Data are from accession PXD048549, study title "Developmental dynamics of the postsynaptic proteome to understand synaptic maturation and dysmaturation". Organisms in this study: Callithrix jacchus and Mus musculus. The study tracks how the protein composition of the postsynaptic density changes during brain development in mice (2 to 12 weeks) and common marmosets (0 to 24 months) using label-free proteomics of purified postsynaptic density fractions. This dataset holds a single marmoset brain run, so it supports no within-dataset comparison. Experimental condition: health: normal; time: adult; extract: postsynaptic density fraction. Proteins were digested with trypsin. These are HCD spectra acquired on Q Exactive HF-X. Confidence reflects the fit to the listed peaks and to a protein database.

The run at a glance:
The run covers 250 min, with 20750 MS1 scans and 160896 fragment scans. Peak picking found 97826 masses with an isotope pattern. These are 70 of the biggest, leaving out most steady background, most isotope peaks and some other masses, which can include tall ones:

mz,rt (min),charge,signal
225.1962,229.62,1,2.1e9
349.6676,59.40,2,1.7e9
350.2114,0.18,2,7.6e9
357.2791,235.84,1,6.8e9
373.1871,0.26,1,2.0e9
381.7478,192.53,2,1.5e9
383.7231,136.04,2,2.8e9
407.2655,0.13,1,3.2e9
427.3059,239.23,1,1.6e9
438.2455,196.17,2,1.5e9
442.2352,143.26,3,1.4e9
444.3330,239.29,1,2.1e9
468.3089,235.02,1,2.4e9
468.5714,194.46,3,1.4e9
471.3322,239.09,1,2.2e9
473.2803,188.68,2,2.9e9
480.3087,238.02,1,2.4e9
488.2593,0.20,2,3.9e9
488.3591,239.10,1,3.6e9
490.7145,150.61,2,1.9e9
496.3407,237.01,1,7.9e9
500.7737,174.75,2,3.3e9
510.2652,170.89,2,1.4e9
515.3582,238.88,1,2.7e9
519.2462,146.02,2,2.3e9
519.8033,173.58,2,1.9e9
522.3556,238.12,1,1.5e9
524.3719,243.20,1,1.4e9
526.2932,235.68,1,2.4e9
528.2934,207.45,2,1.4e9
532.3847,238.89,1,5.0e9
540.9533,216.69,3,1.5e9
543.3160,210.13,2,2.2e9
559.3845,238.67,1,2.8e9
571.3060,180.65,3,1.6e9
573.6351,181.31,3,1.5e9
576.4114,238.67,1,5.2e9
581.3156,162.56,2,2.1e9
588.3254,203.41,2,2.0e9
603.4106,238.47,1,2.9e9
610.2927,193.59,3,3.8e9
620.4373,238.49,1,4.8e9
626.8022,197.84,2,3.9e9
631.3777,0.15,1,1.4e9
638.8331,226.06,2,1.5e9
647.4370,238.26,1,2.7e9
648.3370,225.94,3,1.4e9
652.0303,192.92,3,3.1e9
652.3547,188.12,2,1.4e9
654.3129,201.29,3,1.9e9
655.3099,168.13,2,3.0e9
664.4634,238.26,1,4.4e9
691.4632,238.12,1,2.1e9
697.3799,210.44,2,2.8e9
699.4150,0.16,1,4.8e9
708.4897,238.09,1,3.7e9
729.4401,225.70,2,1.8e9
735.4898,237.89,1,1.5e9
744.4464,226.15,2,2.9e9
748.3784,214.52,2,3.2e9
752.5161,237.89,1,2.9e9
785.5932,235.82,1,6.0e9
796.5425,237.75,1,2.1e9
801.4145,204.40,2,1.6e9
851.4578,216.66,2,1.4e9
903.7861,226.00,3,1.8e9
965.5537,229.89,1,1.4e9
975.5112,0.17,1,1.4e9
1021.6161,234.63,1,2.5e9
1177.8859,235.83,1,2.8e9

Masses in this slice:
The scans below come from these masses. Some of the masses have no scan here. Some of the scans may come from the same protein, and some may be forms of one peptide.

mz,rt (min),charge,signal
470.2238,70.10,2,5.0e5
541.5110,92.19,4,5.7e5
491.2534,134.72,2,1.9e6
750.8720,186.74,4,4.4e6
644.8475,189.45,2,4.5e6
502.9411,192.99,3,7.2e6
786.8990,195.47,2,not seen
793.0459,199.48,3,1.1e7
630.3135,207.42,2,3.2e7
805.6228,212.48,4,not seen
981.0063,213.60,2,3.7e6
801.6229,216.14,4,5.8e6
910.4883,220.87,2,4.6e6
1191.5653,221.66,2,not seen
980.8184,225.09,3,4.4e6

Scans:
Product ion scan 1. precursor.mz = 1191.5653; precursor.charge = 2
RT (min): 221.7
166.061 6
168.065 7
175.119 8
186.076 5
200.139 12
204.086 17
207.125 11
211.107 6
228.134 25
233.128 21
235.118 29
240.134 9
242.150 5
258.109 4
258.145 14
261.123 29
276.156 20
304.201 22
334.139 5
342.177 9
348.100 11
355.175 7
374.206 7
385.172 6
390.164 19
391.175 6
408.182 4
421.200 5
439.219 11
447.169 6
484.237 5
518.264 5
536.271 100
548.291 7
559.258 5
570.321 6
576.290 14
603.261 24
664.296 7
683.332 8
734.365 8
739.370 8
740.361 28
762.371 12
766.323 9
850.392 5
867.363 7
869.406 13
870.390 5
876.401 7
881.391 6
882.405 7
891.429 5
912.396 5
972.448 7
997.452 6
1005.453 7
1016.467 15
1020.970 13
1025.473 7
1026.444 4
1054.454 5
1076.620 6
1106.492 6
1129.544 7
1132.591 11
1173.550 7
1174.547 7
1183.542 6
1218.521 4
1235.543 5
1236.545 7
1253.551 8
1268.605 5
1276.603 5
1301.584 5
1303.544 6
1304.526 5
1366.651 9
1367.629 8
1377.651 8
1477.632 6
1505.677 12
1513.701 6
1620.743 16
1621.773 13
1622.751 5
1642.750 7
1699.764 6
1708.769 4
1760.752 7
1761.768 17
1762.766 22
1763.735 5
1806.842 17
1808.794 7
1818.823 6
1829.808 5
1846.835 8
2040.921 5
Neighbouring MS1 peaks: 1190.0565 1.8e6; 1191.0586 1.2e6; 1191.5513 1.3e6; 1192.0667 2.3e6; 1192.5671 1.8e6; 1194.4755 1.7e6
Peptide call: NLNPHWNETFLFEGFPYEK
Posterior probability: 0.99
Source protein: Synaptotagmin-7 (SYT7, A0A2R8MQJ3)
Marked peaks: 200.139 (a2); 207.125 (int(PH-CO)); 211.107 (b2-NH3); 228.134 (b2); 233.128 (int(PY-CO)); 235.118 (int(PH)); 258.145 (y2-H2O); 261.123 (int(PY)); 276.156 (y2); 334.139 (int(FEG)); 342.177 (b3); 390.164 (int(PYE)); 421.200 (y3-H2O); 439.219 (y3); 518.264 (y4-H2O); 536.271 (y4); 548.291 (a5); 559.258 (b5-NH3); 576.290 (b5); 683.332 (y5); 734.365 (a6); 740.361 (y6); 762.371 (b6); 850.392 (b14++); 869.406 (y7); 876.401 (b7); 972.448 (b16++); 1005.453 (b8); 1016.467 (y8); 1020.970 (y16++); 1106.492 (b9); 1129.544 (y9); 1235.543 (b10-H2O); 1236.545 (b10-NH3); 1253.551 (b10); 1276.603 (y10); 1366.651 (b11); 1377.651 (y11); 1513.701 (b12); 1620.743 (y13); 1642.750 (b13); 1699.764 (b14); 1806.842 (y14); 1829.808 (b15-NH3); 1846.835 (b15); 2040.921 (y16)

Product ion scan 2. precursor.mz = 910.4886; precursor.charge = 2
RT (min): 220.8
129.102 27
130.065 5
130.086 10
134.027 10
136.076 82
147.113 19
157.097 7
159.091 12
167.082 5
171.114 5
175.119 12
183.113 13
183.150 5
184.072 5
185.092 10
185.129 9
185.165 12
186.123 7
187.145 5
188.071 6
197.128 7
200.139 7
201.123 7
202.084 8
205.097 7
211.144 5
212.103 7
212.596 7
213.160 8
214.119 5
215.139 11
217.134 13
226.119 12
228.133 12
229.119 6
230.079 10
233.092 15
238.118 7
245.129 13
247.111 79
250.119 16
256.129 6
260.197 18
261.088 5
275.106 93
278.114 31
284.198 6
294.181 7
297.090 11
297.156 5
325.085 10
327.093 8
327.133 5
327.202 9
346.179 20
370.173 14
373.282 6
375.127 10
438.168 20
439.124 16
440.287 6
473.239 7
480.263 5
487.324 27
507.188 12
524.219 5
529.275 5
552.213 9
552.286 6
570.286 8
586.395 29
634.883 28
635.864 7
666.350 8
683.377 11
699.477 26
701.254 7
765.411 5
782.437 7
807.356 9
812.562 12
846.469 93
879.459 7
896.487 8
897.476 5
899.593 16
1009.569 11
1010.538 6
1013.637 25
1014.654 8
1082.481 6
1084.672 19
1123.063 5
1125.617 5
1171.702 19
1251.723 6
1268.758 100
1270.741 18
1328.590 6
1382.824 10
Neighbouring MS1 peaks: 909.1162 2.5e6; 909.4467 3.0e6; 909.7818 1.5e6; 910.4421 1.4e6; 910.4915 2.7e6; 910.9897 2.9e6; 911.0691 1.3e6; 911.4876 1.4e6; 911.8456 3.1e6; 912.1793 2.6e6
Peptide call: LC[Carboxymethyl]YNPSANSIIVNIIK
Posterior probability: 0.99
Source protein: Synaptotagmin-7 (SYT7, A0A2R8MQJ3)
Marked peaks: 129.102 (y1-H2O); 130.086 (y1-NH3); 136.076 (imm. Y); 147.113 (y1); 157.097 (int(PS-CO)); 167.082 (int(PS-H2O)); 183.113 (int(SI-H2O)); 184.072 (int(NS-H2O)); 185.092 (int(PS)); 185.165 (int(IV-CO)); 186.123 (int(VN-CO)); 200.139 (int(NI-CO)); 201.123 (int(SI)); 202.084 (int(NS)); 212.103 (int(NP)); 213.160 (int(IV)); 214.119 (int(VN)); 228.133 (int(NI)); 238.118 (int(PSA-H2O)); 247.111 (a2); 250.119 (int(YN-CO)); 256.129 (int(PSA)); 260.197 (y2); 275.106 (b2); 278.114 (int(YN)); 297.090 (int(C[Carboxymethyl]Y-CO)); 325.085 (int(C[Carboxymethyl]Y)); 327.202 (int(IVN)); 370.173 (int(NPSA)); 373.282 (y3); 438.168 (b3); 440.287 (int(IIVN)); 487.324 (y4); 524.219 (a4); 552.213 (b4); 570.286 (int(PSANSI)); 586.395 (y5); 634.883 (y12++); 699.477 (y6); 812.562 (y7); 899.593 (y8); 1013.637 (y9); 1084.672 (y10); 1171.702 (y11); 1251.723 (y12-NH3); 1268.758 (y12)

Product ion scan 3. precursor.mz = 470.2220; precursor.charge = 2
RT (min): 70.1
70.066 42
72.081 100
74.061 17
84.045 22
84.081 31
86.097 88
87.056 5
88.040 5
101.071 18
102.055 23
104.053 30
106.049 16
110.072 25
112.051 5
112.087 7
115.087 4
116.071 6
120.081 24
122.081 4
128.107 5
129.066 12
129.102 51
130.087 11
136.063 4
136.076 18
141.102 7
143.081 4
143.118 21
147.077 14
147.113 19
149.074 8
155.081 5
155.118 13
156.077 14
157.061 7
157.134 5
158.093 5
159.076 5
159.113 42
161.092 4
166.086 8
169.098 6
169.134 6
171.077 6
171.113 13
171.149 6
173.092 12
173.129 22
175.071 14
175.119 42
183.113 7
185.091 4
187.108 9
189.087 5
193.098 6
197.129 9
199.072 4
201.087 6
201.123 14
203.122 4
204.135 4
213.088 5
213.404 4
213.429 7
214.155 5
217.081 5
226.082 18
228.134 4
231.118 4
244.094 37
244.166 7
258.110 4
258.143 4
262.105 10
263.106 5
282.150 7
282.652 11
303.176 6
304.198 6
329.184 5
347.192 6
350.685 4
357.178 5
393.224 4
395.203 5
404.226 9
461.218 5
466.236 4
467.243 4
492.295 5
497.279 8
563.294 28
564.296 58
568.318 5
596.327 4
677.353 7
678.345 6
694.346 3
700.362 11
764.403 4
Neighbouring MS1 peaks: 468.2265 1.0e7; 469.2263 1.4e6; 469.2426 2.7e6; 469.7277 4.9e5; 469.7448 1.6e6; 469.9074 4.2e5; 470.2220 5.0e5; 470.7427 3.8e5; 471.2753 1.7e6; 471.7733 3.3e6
Peptide call: QC[Carboxymethyl]FVTQR
Posterior probability: 0.75
Source protein: Leucine rich repeat transmembrane neuronal 1 (LRRTM1, U3ED72), if the peptide is right
Marked peaks: 72.081 (imm. V); 74.061 (imm. T); 84.045 (imm. Q-NH3); 101.071 (a1); 112.087 (imm. R-NH3); 120.081 (imm. F); 158.093 (y1-NH3); 175.119 (y1); 303.176 (y2); 404.226 (y3); 461.218 (precursor-H2O++)

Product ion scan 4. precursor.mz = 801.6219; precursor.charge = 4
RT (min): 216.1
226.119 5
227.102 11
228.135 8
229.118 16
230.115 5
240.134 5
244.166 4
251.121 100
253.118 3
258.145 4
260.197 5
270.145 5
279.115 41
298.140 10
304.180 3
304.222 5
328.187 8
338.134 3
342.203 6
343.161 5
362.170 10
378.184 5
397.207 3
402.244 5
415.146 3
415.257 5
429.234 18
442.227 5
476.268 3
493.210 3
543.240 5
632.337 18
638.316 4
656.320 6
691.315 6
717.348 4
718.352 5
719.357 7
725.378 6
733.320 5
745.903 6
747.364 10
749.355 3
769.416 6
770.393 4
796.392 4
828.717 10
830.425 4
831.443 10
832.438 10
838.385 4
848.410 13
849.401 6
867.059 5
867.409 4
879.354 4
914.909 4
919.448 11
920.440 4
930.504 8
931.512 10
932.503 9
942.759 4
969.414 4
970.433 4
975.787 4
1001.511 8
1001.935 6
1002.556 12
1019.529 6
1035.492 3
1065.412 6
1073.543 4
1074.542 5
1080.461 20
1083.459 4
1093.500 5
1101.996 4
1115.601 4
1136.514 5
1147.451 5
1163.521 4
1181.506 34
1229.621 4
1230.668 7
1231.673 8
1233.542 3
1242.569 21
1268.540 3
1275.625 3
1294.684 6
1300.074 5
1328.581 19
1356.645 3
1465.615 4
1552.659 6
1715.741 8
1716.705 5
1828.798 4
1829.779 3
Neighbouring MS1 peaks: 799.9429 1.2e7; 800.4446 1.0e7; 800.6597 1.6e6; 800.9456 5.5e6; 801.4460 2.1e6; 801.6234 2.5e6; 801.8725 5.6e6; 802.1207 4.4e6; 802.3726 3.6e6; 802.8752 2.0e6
Peptide call: MFVDLNPDSDKIIYSHFTC[Carboxymethyl]ATDTENIR
Posterior probability: 0.99
Source protein: Guanine nucleotide-binding protein subunit alpha (GNAQ, F7IC22) (or a close relative)
Marked peaks: 228.135 (int(LN)); 229.118 (int(DL)); 251.121 (a2); 279.115 (b2); 328.187 (int(VDL)); 343.161 (int(DLN)); 362.170 (int(FVD)); 378.184 (b3); 402.244 (y3); 415.146 (int(PDSD)); 442.227 (int(VDLN)); 493.210 (b4); 543.240 (int(PDSDK)); 632.337 (y5); 656.320 (int(PDSDKI)); 733.320 (y12++); 747.364 (y6); 828.717 (y21+++); 848.410 (y7); 914.909 (y15++); 919.448 (y8); 942.759 (y24+++); 975.787 (y25+++); 1035.492 (y17++); 1080.461 (y9); 1136.514 (y19++); 1181.506 (y10); 1233.542 (y21-H2O++); 1242.569 (y21++); 1328.581 (y11); 1465.615 (y12); 1552.659 (y13); 1715.741 (y14); 1828.798 (y15)

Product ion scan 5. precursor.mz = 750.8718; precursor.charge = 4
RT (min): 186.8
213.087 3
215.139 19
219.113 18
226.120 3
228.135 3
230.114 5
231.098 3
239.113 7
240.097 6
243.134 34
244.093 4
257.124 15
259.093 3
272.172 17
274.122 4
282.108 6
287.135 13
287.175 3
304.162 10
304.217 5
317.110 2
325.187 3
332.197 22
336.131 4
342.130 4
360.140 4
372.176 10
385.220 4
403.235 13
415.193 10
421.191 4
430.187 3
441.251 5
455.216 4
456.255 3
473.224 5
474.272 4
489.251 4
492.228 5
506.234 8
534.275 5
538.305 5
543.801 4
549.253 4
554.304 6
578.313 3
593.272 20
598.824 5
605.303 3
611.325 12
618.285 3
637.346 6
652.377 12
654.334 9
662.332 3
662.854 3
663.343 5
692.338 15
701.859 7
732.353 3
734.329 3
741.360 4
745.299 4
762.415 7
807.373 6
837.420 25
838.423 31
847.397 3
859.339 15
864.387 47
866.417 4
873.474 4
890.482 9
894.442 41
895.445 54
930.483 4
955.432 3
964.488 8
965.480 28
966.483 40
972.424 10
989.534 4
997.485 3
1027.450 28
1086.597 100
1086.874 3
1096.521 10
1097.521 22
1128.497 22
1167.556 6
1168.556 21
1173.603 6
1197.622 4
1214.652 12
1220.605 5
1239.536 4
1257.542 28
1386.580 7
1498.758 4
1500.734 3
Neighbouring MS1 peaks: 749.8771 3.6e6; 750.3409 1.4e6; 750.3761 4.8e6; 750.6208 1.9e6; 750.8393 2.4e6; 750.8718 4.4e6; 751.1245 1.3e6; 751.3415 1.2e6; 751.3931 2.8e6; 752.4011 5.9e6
Peptide call: no peptide assigned

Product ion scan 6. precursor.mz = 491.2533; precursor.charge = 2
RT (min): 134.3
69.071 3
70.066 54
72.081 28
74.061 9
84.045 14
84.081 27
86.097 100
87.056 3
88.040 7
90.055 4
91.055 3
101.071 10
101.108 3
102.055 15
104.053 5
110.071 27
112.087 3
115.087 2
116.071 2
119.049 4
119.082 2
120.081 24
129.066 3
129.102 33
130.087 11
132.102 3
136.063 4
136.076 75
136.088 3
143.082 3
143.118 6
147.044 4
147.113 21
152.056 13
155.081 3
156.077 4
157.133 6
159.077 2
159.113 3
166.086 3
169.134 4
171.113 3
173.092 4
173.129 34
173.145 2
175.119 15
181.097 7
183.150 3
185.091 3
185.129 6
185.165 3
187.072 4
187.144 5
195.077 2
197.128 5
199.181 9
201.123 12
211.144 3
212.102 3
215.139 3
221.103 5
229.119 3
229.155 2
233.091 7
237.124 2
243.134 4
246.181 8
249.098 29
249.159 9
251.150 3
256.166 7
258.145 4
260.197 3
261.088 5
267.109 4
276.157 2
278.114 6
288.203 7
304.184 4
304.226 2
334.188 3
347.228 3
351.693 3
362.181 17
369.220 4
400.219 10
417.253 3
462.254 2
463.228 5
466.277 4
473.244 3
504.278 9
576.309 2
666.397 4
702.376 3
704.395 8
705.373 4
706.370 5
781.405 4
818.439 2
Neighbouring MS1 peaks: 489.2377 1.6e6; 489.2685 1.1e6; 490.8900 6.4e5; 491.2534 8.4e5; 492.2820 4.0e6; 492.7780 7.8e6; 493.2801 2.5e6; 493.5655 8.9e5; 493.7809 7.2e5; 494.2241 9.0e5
Peptide call: YNSLSELR
Posterior probability: 0.99
Source protein: Leucine rich repeat transmembrane neuronal 1 (LRRTM1, U3ED72)
Marked peaks: 84.045 (imm. E-H2O); 86.097 (imm. L/I); 87.056 (imm. N); 102.055 (imm. E); 112.087 (imm. R-NH3); 136.076 (imm. Y); 175.119 (y1); 261.088 (b2-NH3); 278.114 (b2); 288.203 (y2); 400.219 (y3-NH3); 504.278 (y4); 704.395 (y6); 818.439 (y7)

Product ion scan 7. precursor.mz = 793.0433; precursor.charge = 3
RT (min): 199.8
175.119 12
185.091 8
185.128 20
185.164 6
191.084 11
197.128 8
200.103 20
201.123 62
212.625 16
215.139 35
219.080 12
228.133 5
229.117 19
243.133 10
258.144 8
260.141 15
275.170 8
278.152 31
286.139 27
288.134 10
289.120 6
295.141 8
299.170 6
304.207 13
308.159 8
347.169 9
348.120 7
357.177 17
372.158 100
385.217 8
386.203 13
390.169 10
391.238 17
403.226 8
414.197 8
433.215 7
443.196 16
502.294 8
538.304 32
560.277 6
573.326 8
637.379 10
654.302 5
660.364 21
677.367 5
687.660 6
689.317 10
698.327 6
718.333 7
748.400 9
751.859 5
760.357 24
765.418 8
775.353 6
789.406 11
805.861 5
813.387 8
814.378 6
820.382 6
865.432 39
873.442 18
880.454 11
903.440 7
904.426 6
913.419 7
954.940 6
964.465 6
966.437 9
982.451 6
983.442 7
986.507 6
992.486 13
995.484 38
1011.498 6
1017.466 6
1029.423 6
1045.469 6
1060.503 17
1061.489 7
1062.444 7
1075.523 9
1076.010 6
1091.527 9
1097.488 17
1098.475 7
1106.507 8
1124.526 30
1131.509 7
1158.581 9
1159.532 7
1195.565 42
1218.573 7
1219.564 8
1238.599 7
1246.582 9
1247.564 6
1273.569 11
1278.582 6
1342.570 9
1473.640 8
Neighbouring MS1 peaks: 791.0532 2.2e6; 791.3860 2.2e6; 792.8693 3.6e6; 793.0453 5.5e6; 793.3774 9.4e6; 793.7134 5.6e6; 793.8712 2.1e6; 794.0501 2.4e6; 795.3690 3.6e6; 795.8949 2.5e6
Peptide call: AINDLDRDFWNNNESAVQQK
Posterior probability: 0.90
Source protein: Synaptotagmin-7 (SYT7, A0A2R8MQJ3)
Marked peaks: 185.128 (b2); 258.144 (y2-NH3); 275.170 (y2); 299.170 (b3); 385.217 (y3-H2O); 386.203 (y3-NH3); 403.226 (y3); 414.197 (b4); 502.294 (y4); 573.326 (y5); 660.364 (y6); 789.406 (y7); 903.440 (y8); 913.419 (b8); 982.451 (y16++); 1060.503 (b9); 1246.582 (b10)
Probably co-isolated: EIM[Oxidation]AEDDQVFLMK, charge 2, m/z 792.87; its peaks: 243.133 (b2); 278.152 (y2); 390.169 (b3); 391.238 (y3); 538.304 (y4); 880.454 (y7); 995.484 (y8); 1124.526 (y9); 1195.565 (y10)

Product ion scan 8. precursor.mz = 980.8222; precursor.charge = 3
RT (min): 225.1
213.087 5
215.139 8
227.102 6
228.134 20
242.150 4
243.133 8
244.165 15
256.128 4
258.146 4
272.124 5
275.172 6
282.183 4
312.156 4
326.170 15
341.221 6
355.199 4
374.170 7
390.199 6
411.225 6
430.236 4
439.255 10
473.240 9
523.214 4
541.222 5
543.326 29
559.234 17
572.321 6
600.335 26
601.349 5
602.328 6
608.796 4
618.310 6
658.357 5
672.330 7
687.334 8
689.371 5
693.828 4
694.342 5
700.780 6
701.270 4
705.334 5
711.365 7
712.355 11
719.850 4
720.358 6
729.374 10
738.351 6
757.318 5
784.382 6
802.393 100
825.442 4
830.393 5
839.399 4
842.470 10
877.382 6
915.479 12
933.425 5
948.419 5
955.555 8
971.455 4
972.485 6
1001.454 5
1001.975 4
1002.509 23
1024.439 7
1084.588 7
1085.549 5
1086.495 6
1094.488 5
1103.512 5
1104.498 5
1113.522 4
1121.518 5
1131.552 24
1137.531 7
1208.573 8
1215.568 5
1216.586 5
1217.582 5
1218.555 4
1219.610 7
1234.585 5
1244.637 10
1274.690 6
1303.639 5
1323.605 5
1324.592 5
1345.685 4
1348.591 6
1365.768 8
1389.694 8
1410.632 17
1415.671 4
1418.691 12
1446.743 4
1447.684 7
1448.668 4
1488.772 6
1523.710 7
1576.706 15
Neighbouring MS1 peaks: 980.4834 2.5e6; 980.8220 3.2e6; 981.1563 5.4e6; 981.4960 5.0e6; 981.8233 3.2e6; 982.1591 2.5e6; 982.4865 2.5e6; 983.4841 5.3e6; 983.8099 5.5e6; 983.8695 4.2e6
Peptide call: LNLSNFEDSTLSTATTLESIPSSTGEPK isolated at M+1
Posterior probability: 0.99
Source protein: Synaptotagmin-7 (SYT7, A0A2R8MQJ3)
Marked peaks: 228.134 (b2); 244.165 (y2); 272.124 (int(PSS)); 341.221 (b3); 355.199 (y3-H2O); 411.225 (b4-NH3); 430.236 (y4); 559.234 (int(PSSTGE)); 618.310 (y6); 672.330 (b6-NH3); 687.334 (y7-H2O); 689.371 (b6); 705.334 (y7); 784.382 (y8-H2O); 802.393 (y8); 915.479 (y9); 933.425 (b8); 1002.509 (y10); 1103.512 (b10-H2O); 1104.498 (b10-NH3); 1121.518 (b10); 1131.552 (y11); 1216.586 (b11-H2O); 1217.582 (b11-NH3); 1234.585 (b11); 1244.637 (y12); 1345.685 (y13); 1446.743 (y14)

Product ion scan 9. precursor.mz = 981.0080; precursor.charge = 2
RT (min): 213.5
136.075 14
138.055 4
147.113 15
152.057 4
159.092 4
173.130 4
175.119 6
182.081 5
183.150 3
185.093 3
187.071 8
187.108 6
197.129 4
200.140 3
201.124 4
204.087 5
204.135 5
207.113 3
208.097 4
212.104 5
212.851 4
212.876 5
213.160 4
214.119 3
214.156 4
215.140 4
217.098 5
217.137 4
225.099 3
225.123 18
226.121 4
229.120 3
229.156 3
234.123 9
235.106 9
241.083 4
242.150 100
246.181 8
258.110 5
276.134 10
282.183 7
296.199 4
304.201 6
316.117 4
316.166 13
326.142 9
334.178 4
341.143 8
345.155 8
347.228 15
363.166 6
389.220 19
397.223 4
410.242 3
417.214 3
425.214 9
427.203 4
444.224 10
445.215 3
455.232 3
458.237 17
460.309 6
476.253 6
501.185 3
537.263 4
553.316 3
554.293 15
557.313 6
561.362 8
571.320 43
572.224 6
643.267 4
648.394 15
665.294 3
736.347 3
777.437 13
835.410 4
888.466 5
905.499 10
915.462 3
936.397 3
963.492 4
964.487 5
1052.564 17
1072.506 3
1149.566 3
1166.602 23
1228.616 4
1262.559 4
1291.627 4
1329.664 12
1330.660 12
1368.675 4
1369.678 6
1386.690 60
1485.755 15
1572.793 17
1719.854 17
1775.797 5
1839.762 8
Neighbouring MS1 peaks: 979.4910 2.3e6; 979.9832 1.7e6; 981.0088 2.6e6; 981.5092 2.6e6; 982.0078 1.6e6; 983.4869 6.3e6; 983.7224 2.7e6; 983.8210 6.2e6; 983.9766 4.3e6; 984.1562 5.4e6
Peptide call: IQFSVGYNFQESTLTVK
Posterior probability: 0.99
Source protein: Synaptotagmin-7 (SYT7, A0A2R8MQJ3)
Marked peaks: 136.075 (imm. Y); 147.113 (y1); 173.130 (int(TV-CO)); 187.108 (int(SV)); 197.129 (int(TL-H2O)); 201.124 (int(TV)); 207.113 (int(FS-CO)); 214.156 (a2); 215.140 (int(TL)); 217.098 (int(FS-H2O)); 225.123 (b2-NH3); 229.156 (y2-NH3); 235.106 (int(FS)); 242.150 (b2); 246.181 (y2); 258.110 (int(QE)); 276.134 (int(QF)); 316.166 (int(FSV-H2O)); 334.178 (int(FSV)); 345.155 (int(QFS-H2O)); 347.228 (y3); 363.166 (int(QFS)); 389.220 (b3); 458.237 (b4-H2O); 460.309 (y4); 476.253 (b4); 557.313 (b5-H2O); 561.362 (y5); 648.394 (y6); 777.437 (y7); 888.466 (y8-NH3); 905.499 (y8); 915.462 (y16-H2O++); 1052.564 (y9); 1149.566 (y10-NH3); 1166.602 (y10); 1329.664 (y11); 1330.660 (y11 13C); 1368.675 (y12-H2O); 1369.678 (y12-NH3); 1386.690 (y12); 1485.755 (y13); 1572.793 (y14); 1719.854 (y15)

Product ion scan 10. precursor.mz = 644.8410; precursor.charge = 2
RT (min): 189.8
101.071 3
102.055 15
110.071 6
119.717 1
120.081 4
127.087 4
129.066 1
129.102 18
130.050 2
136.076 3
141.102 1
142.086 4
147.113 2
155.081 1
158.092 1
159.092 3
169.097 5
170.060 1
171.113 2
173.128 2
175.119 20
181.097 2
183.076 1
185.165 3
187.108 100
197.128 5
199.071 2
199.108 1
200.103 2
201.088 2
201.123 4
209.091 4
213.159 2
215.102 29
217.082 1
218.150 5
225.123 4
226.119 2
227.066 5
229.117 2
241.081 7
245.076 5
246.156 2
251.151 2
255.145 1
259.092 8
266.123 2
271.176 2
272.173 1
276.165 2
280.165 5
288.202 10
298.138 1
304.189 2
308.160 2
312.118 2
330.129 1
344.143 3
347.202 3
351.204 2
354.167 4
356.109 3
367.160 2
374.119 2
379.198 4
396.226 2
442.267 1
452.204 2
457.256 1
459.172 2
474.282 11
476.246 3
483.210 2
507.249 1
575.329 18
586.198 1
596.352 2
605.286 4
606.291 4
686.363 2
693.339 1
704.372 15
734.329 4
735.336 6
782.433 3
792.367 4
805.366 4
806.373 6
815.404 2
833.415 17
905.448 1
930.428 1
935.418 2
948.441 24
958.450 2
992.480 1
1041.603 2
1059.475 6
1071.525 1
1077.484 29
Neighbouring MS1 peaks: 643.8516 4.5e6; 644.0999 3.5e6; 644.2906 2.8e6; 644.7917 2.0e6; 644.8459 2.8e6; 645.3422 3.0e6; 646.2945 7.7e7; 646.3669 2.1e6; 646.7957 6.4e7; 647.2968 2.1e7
Peptide call: [Gln->pyro-Glu]-QPVAQWHQLKA
Posterior probability: 0.90
Source protein: Synaptotagmin-7 (SYT7, A0A2R8MQJ3)
Marked peaks: 101.071 (imm. Q); 110.071 (imm. H); 159.092 (imm. W); 181.097 (a2); 201.123 (y2-NH3); 209.091 (b2); 218.150 (y2); 280.165 (a3); 308.160 (b3); 351.204 (a4); 379.198 (b4); 442.267 (y4-NH3); 507.249 (b5); 596.352 (y5); 693.339 (b6); 782.433 (y6); 958.450 (b8); 1071.525 (b9)

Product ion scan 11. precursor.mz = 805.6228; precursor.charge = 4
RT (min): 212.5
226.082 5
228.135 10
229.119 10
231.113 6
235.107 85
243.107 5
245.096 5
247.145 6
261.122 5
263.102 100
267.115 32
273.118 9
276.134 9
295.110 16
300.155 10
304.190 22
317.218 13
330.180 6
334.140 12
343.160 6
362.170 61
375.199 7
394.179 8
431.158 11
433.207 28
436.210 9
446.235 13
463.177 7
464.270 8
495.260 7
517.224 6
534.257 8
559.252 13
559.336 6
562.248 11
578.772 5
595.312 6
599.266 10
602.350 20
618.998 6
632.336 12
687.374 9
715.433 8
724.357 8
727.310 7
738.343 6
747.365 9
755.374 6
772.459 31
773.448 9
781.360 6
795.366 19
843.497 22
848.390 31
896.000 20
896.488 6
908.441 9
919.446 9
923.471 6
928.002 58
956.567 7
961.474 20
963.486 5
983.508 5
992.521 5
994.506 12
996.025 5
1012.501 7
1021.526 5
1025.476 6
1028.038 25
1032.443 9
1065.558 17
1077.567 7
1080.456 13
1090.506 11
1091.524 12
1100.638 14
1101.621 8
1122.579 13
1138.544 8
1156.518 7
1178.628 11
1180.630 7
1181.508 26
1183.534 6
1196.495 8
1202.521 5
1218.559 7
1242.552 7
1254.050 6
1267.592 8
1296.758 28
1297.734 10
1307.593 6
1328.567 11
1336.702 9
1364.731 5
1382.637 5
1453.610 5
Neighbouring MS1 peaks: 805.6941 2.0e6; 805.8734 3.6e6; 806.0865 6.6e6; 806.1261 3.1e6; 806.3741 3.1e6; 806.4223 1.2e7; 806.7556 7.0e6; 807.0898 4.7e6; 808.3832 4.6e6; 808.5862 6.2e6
Relative to scan 4, the neutral mass is about 16.00 Da heavier. The peaks in common include that scan's y5, y6, y8, y9, y10, y11 and y21++. Moved by the same mass: that scan's b3 to 394.179.
Peptide call: M[Oxidation]FVDLNPDSDKIIYSHFTC[Carboxymethyl]ATDTENIR
Posterior probability: 0.90
Source protein: Guanine nucleotide-binding protein subunit alpha (GNAQ, F7IC22) (or a close relative)
Marked peaks: 231.113 (b2-CH4SO); 267.115 (a2); 295.110 (b2); 330.180 (b3-CH4SO); 394.179 (b3); 632.336 (y5); 747.365 (y6); 919.446 (y8); 1080.456 (y9); 1181.508 (y10); 1242.552 (y21++); 1328.567 (y11)

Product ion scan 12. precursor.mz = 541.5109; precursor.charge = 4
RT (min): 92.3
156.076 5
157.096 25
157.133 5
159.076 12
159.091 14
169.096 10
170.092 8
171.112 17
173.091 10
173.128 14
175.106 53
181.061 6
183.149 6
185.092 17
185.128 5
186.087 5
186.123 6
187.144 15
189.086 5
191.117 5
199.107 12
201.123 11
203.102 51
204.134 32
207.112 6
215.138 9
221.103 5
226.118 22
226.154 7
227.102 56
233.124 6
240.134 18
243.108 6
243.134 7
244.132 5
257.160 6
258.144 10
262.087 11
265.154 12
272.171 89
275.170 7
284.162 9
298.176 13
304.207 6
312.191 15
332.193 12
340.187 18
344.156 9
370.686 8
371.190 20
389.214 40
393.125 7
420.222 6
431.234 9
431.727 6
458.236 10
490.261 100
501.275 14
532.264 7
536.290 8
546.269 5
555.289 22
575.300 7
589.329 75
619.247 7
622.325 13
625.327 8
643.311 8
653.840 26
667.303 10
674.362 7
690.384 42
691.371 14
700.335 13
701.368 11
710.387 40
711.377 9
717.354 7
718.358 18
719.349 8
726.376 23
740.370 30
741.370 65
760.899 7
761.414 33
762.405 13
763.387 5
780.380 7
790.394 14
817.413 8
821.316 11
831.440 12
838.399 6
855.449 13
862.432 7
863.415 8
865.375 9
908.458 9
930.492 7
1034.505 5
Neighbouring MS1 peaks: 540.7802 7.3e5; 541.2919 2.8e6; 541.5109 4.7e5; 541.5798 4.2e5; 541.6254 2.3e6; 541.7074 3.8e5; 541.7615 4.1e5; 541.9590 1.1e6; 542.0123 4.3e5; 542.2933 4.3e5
Peptide call: TPLANENTTPSPAEPTEHEK
Posterior probability: 0.60
Source protein: Mucin like 3 (MUCL3, A0A8I3XDP8), if the peptide is right
Marked peaks: 171.112 (a2); 199.107 (b2); 207.112 (y3++); 258.144 (y2-H2O); 312.191 (b3); 370.686 (y6++); 643.311 (y5); 740.370 (b7)

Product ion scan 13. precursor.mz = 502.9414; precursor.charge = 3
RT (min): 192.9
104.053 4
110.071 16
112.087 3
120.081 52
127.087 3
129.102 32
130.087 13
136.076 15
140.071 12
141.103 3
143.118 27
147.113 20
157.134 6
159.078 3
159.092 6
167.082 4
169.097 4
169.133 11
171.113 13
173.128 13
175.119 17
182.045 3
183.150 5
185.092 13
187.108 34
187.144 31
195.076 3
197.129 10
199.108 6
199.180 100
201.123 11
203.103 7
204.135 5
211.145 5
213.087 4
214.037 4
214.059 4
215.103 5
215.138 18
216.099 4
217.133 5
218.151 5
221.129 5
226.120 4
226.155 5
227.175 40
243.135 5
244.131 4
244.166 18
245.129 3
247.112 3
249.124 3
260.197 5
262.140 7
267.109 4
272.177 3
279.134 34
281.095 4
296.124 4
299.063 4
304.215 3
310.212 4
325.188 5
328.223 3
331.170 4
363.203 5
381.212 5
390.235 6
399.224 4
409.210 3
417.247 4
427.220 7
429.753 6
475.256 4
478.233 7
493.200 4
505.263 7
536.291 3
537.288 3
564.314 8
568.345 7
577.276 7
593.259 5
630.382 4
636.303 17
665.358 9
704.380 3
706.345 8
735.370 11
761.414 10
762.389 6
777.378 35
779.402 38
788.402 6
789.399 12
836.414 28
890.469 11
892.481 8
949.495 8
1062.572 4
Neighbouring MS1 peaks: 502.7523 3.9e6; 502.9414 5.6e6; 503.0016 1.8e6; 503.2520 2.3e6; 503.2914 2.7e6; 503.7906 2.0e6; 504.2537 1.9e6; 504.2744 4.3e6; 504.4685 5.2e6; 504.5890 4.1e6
Peptide call: ETTIIITVMDKDK
Posterior probability: 0.99
Source protein: Synaptotagmin-7 (SYT7, A0A2R8MQJ3)
Marked peaks: 104.053 (imm. M); 129.102 (y1-H2O); 130.087 (y1-NH3); 147.113 (y1); 187.108 (y3-NH3++); 203.103 (a2); 213.087 (b2-H2O); 244.131 (y2-H2O); 262.140 (y2); 390.235 (y3); 427.220 (b4-H2O); 475.256 (y8++); 505.263 (y4); 636.303 (y5); 735.370 (y6); 836.414 (y7); 949.495 (y8)
Probably co-isolated: LLNTFLER, charge 2, m/z 503.29; its peaks: 175.119 (y1); 227.175 (b2); 417.247 (y3); 564.314 (y4); 665.358 (y5); 779.402 (y6)

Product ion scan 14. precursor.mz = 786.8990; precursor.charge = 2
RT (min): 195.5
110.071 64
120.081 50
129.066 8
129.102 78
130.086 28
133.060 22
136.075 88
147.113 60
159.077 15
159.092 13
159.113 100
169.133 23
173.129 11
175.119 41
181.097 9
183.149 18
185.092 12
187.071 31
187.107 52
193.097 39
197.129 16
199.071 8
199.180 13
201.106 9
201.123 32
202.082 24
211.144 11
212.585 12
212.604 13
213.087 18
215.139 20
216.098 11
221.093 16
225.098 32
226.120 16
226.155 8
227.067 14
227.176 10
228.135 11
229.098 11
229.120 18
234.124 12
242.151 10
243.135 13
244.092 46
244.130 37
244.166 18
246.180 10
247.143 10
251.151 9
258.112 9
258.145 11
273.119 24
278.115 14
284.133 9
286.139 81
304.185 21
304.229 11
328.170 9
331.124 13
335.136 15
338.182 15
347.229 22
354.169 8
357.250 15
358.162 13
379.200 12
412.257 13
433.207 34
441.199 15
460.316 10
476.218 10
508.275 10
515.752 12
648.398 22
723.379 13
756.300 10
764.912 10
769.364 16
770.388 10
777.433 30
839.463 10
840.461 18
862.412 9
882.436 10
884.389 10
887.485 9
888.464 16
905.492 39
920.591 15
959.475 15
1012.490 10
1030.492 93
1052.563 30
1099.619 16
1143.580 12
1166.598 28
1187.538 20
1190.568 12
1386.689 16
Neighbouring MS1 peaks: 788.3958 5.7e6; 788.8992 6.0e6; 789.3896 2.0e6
Against scan 9, the neutral mass is about 388.22 Da lighter. Recurring here: scan 9's y3, y4, y6, y7, y8, y9, y10 and y12.
Peptide call: SVGYNFQESTLTVK
Posterior probability: 0.99
Source protein: Synaptotagmin-7 (SYT7, A0A2R8MQJ3)
Marked peaks: 120.081 (imm. F); 129.102 (y1-H2O); 130.086 (y1-NH3); 136.075 (imm. Y); 147.113 (y1); 159.113 (a2); 187.107 (b2); 226.120 (b3-H2O); 244.130 (b3); 246.180 (y2); 335.136 (int(GYN)); 347.229 (y3); 460.316 (y4); 648.398 (y6); 777.433 (y7); 887.485 (y8-H2O); 888.464 (y8-NH3); 905.492 (y8); 1052.563 (y9); 1166.598 (y10); 1386.689 (y12)

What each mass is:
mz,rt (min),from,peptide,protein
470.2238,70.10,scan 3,QC[Carboxymethyl]FVTQR (uncertain),"LRRTM1, if the peptide is right"
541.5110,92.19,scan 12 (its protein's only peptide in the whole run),TPLANENTTPSPAEPTEHEK (uncertain),"MUCL3, if the peptide is right (rests on one peptide)"
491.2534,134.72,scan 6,YNSLSELR,LRRTM1
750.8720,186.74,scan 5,not assigned,-
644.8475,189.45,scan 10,[Gln->pyro-Glu]-QPVAQWHQLKA,SYT7
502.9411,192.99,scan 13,ETTIIITVMDKDK,SYT7
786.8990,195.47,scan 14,SVGYNFQESTLTVK,SYT7
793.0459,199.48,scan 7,AINDLDRDFWNNNESAVQQK,SYT7
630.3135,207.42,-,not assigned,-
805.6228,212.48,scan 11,M[Oxidation]FVDLNPDSDKIIYSHFTC[Carboxymethyl]ATDTENIR,GNAQ (or a close relative)
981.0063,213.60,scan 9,IQFSVGYNFQESTLTVK,SYT7
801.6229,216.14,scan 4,MFVDLNPDSDKIIYSHFTC[Carboxymethyl]ATDTENIR,GNAQ (or a close relative)
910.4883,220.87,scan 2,LC[Carboxymethyl]YNPSANSIIVNIIK,SYT7
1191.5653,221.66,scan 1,NLNPHWNETFLFEGFPYEK,SYT7
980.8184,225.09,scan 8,LNLSNFEDSTLSTATTLESIPSSTGEPK isolated at M+1,SYT7

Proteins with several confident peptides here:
- Scans 1, 2, 7, 8, 9, 10, 13 and 14: 8 peptides of Synaptotagmin-7 (SYT7, A0A2R8MQJ3). These scans cover residues 263-282, 380-407, 615-631, 671-689, 750-765, 824-836 and 869-879 of its 879 residues.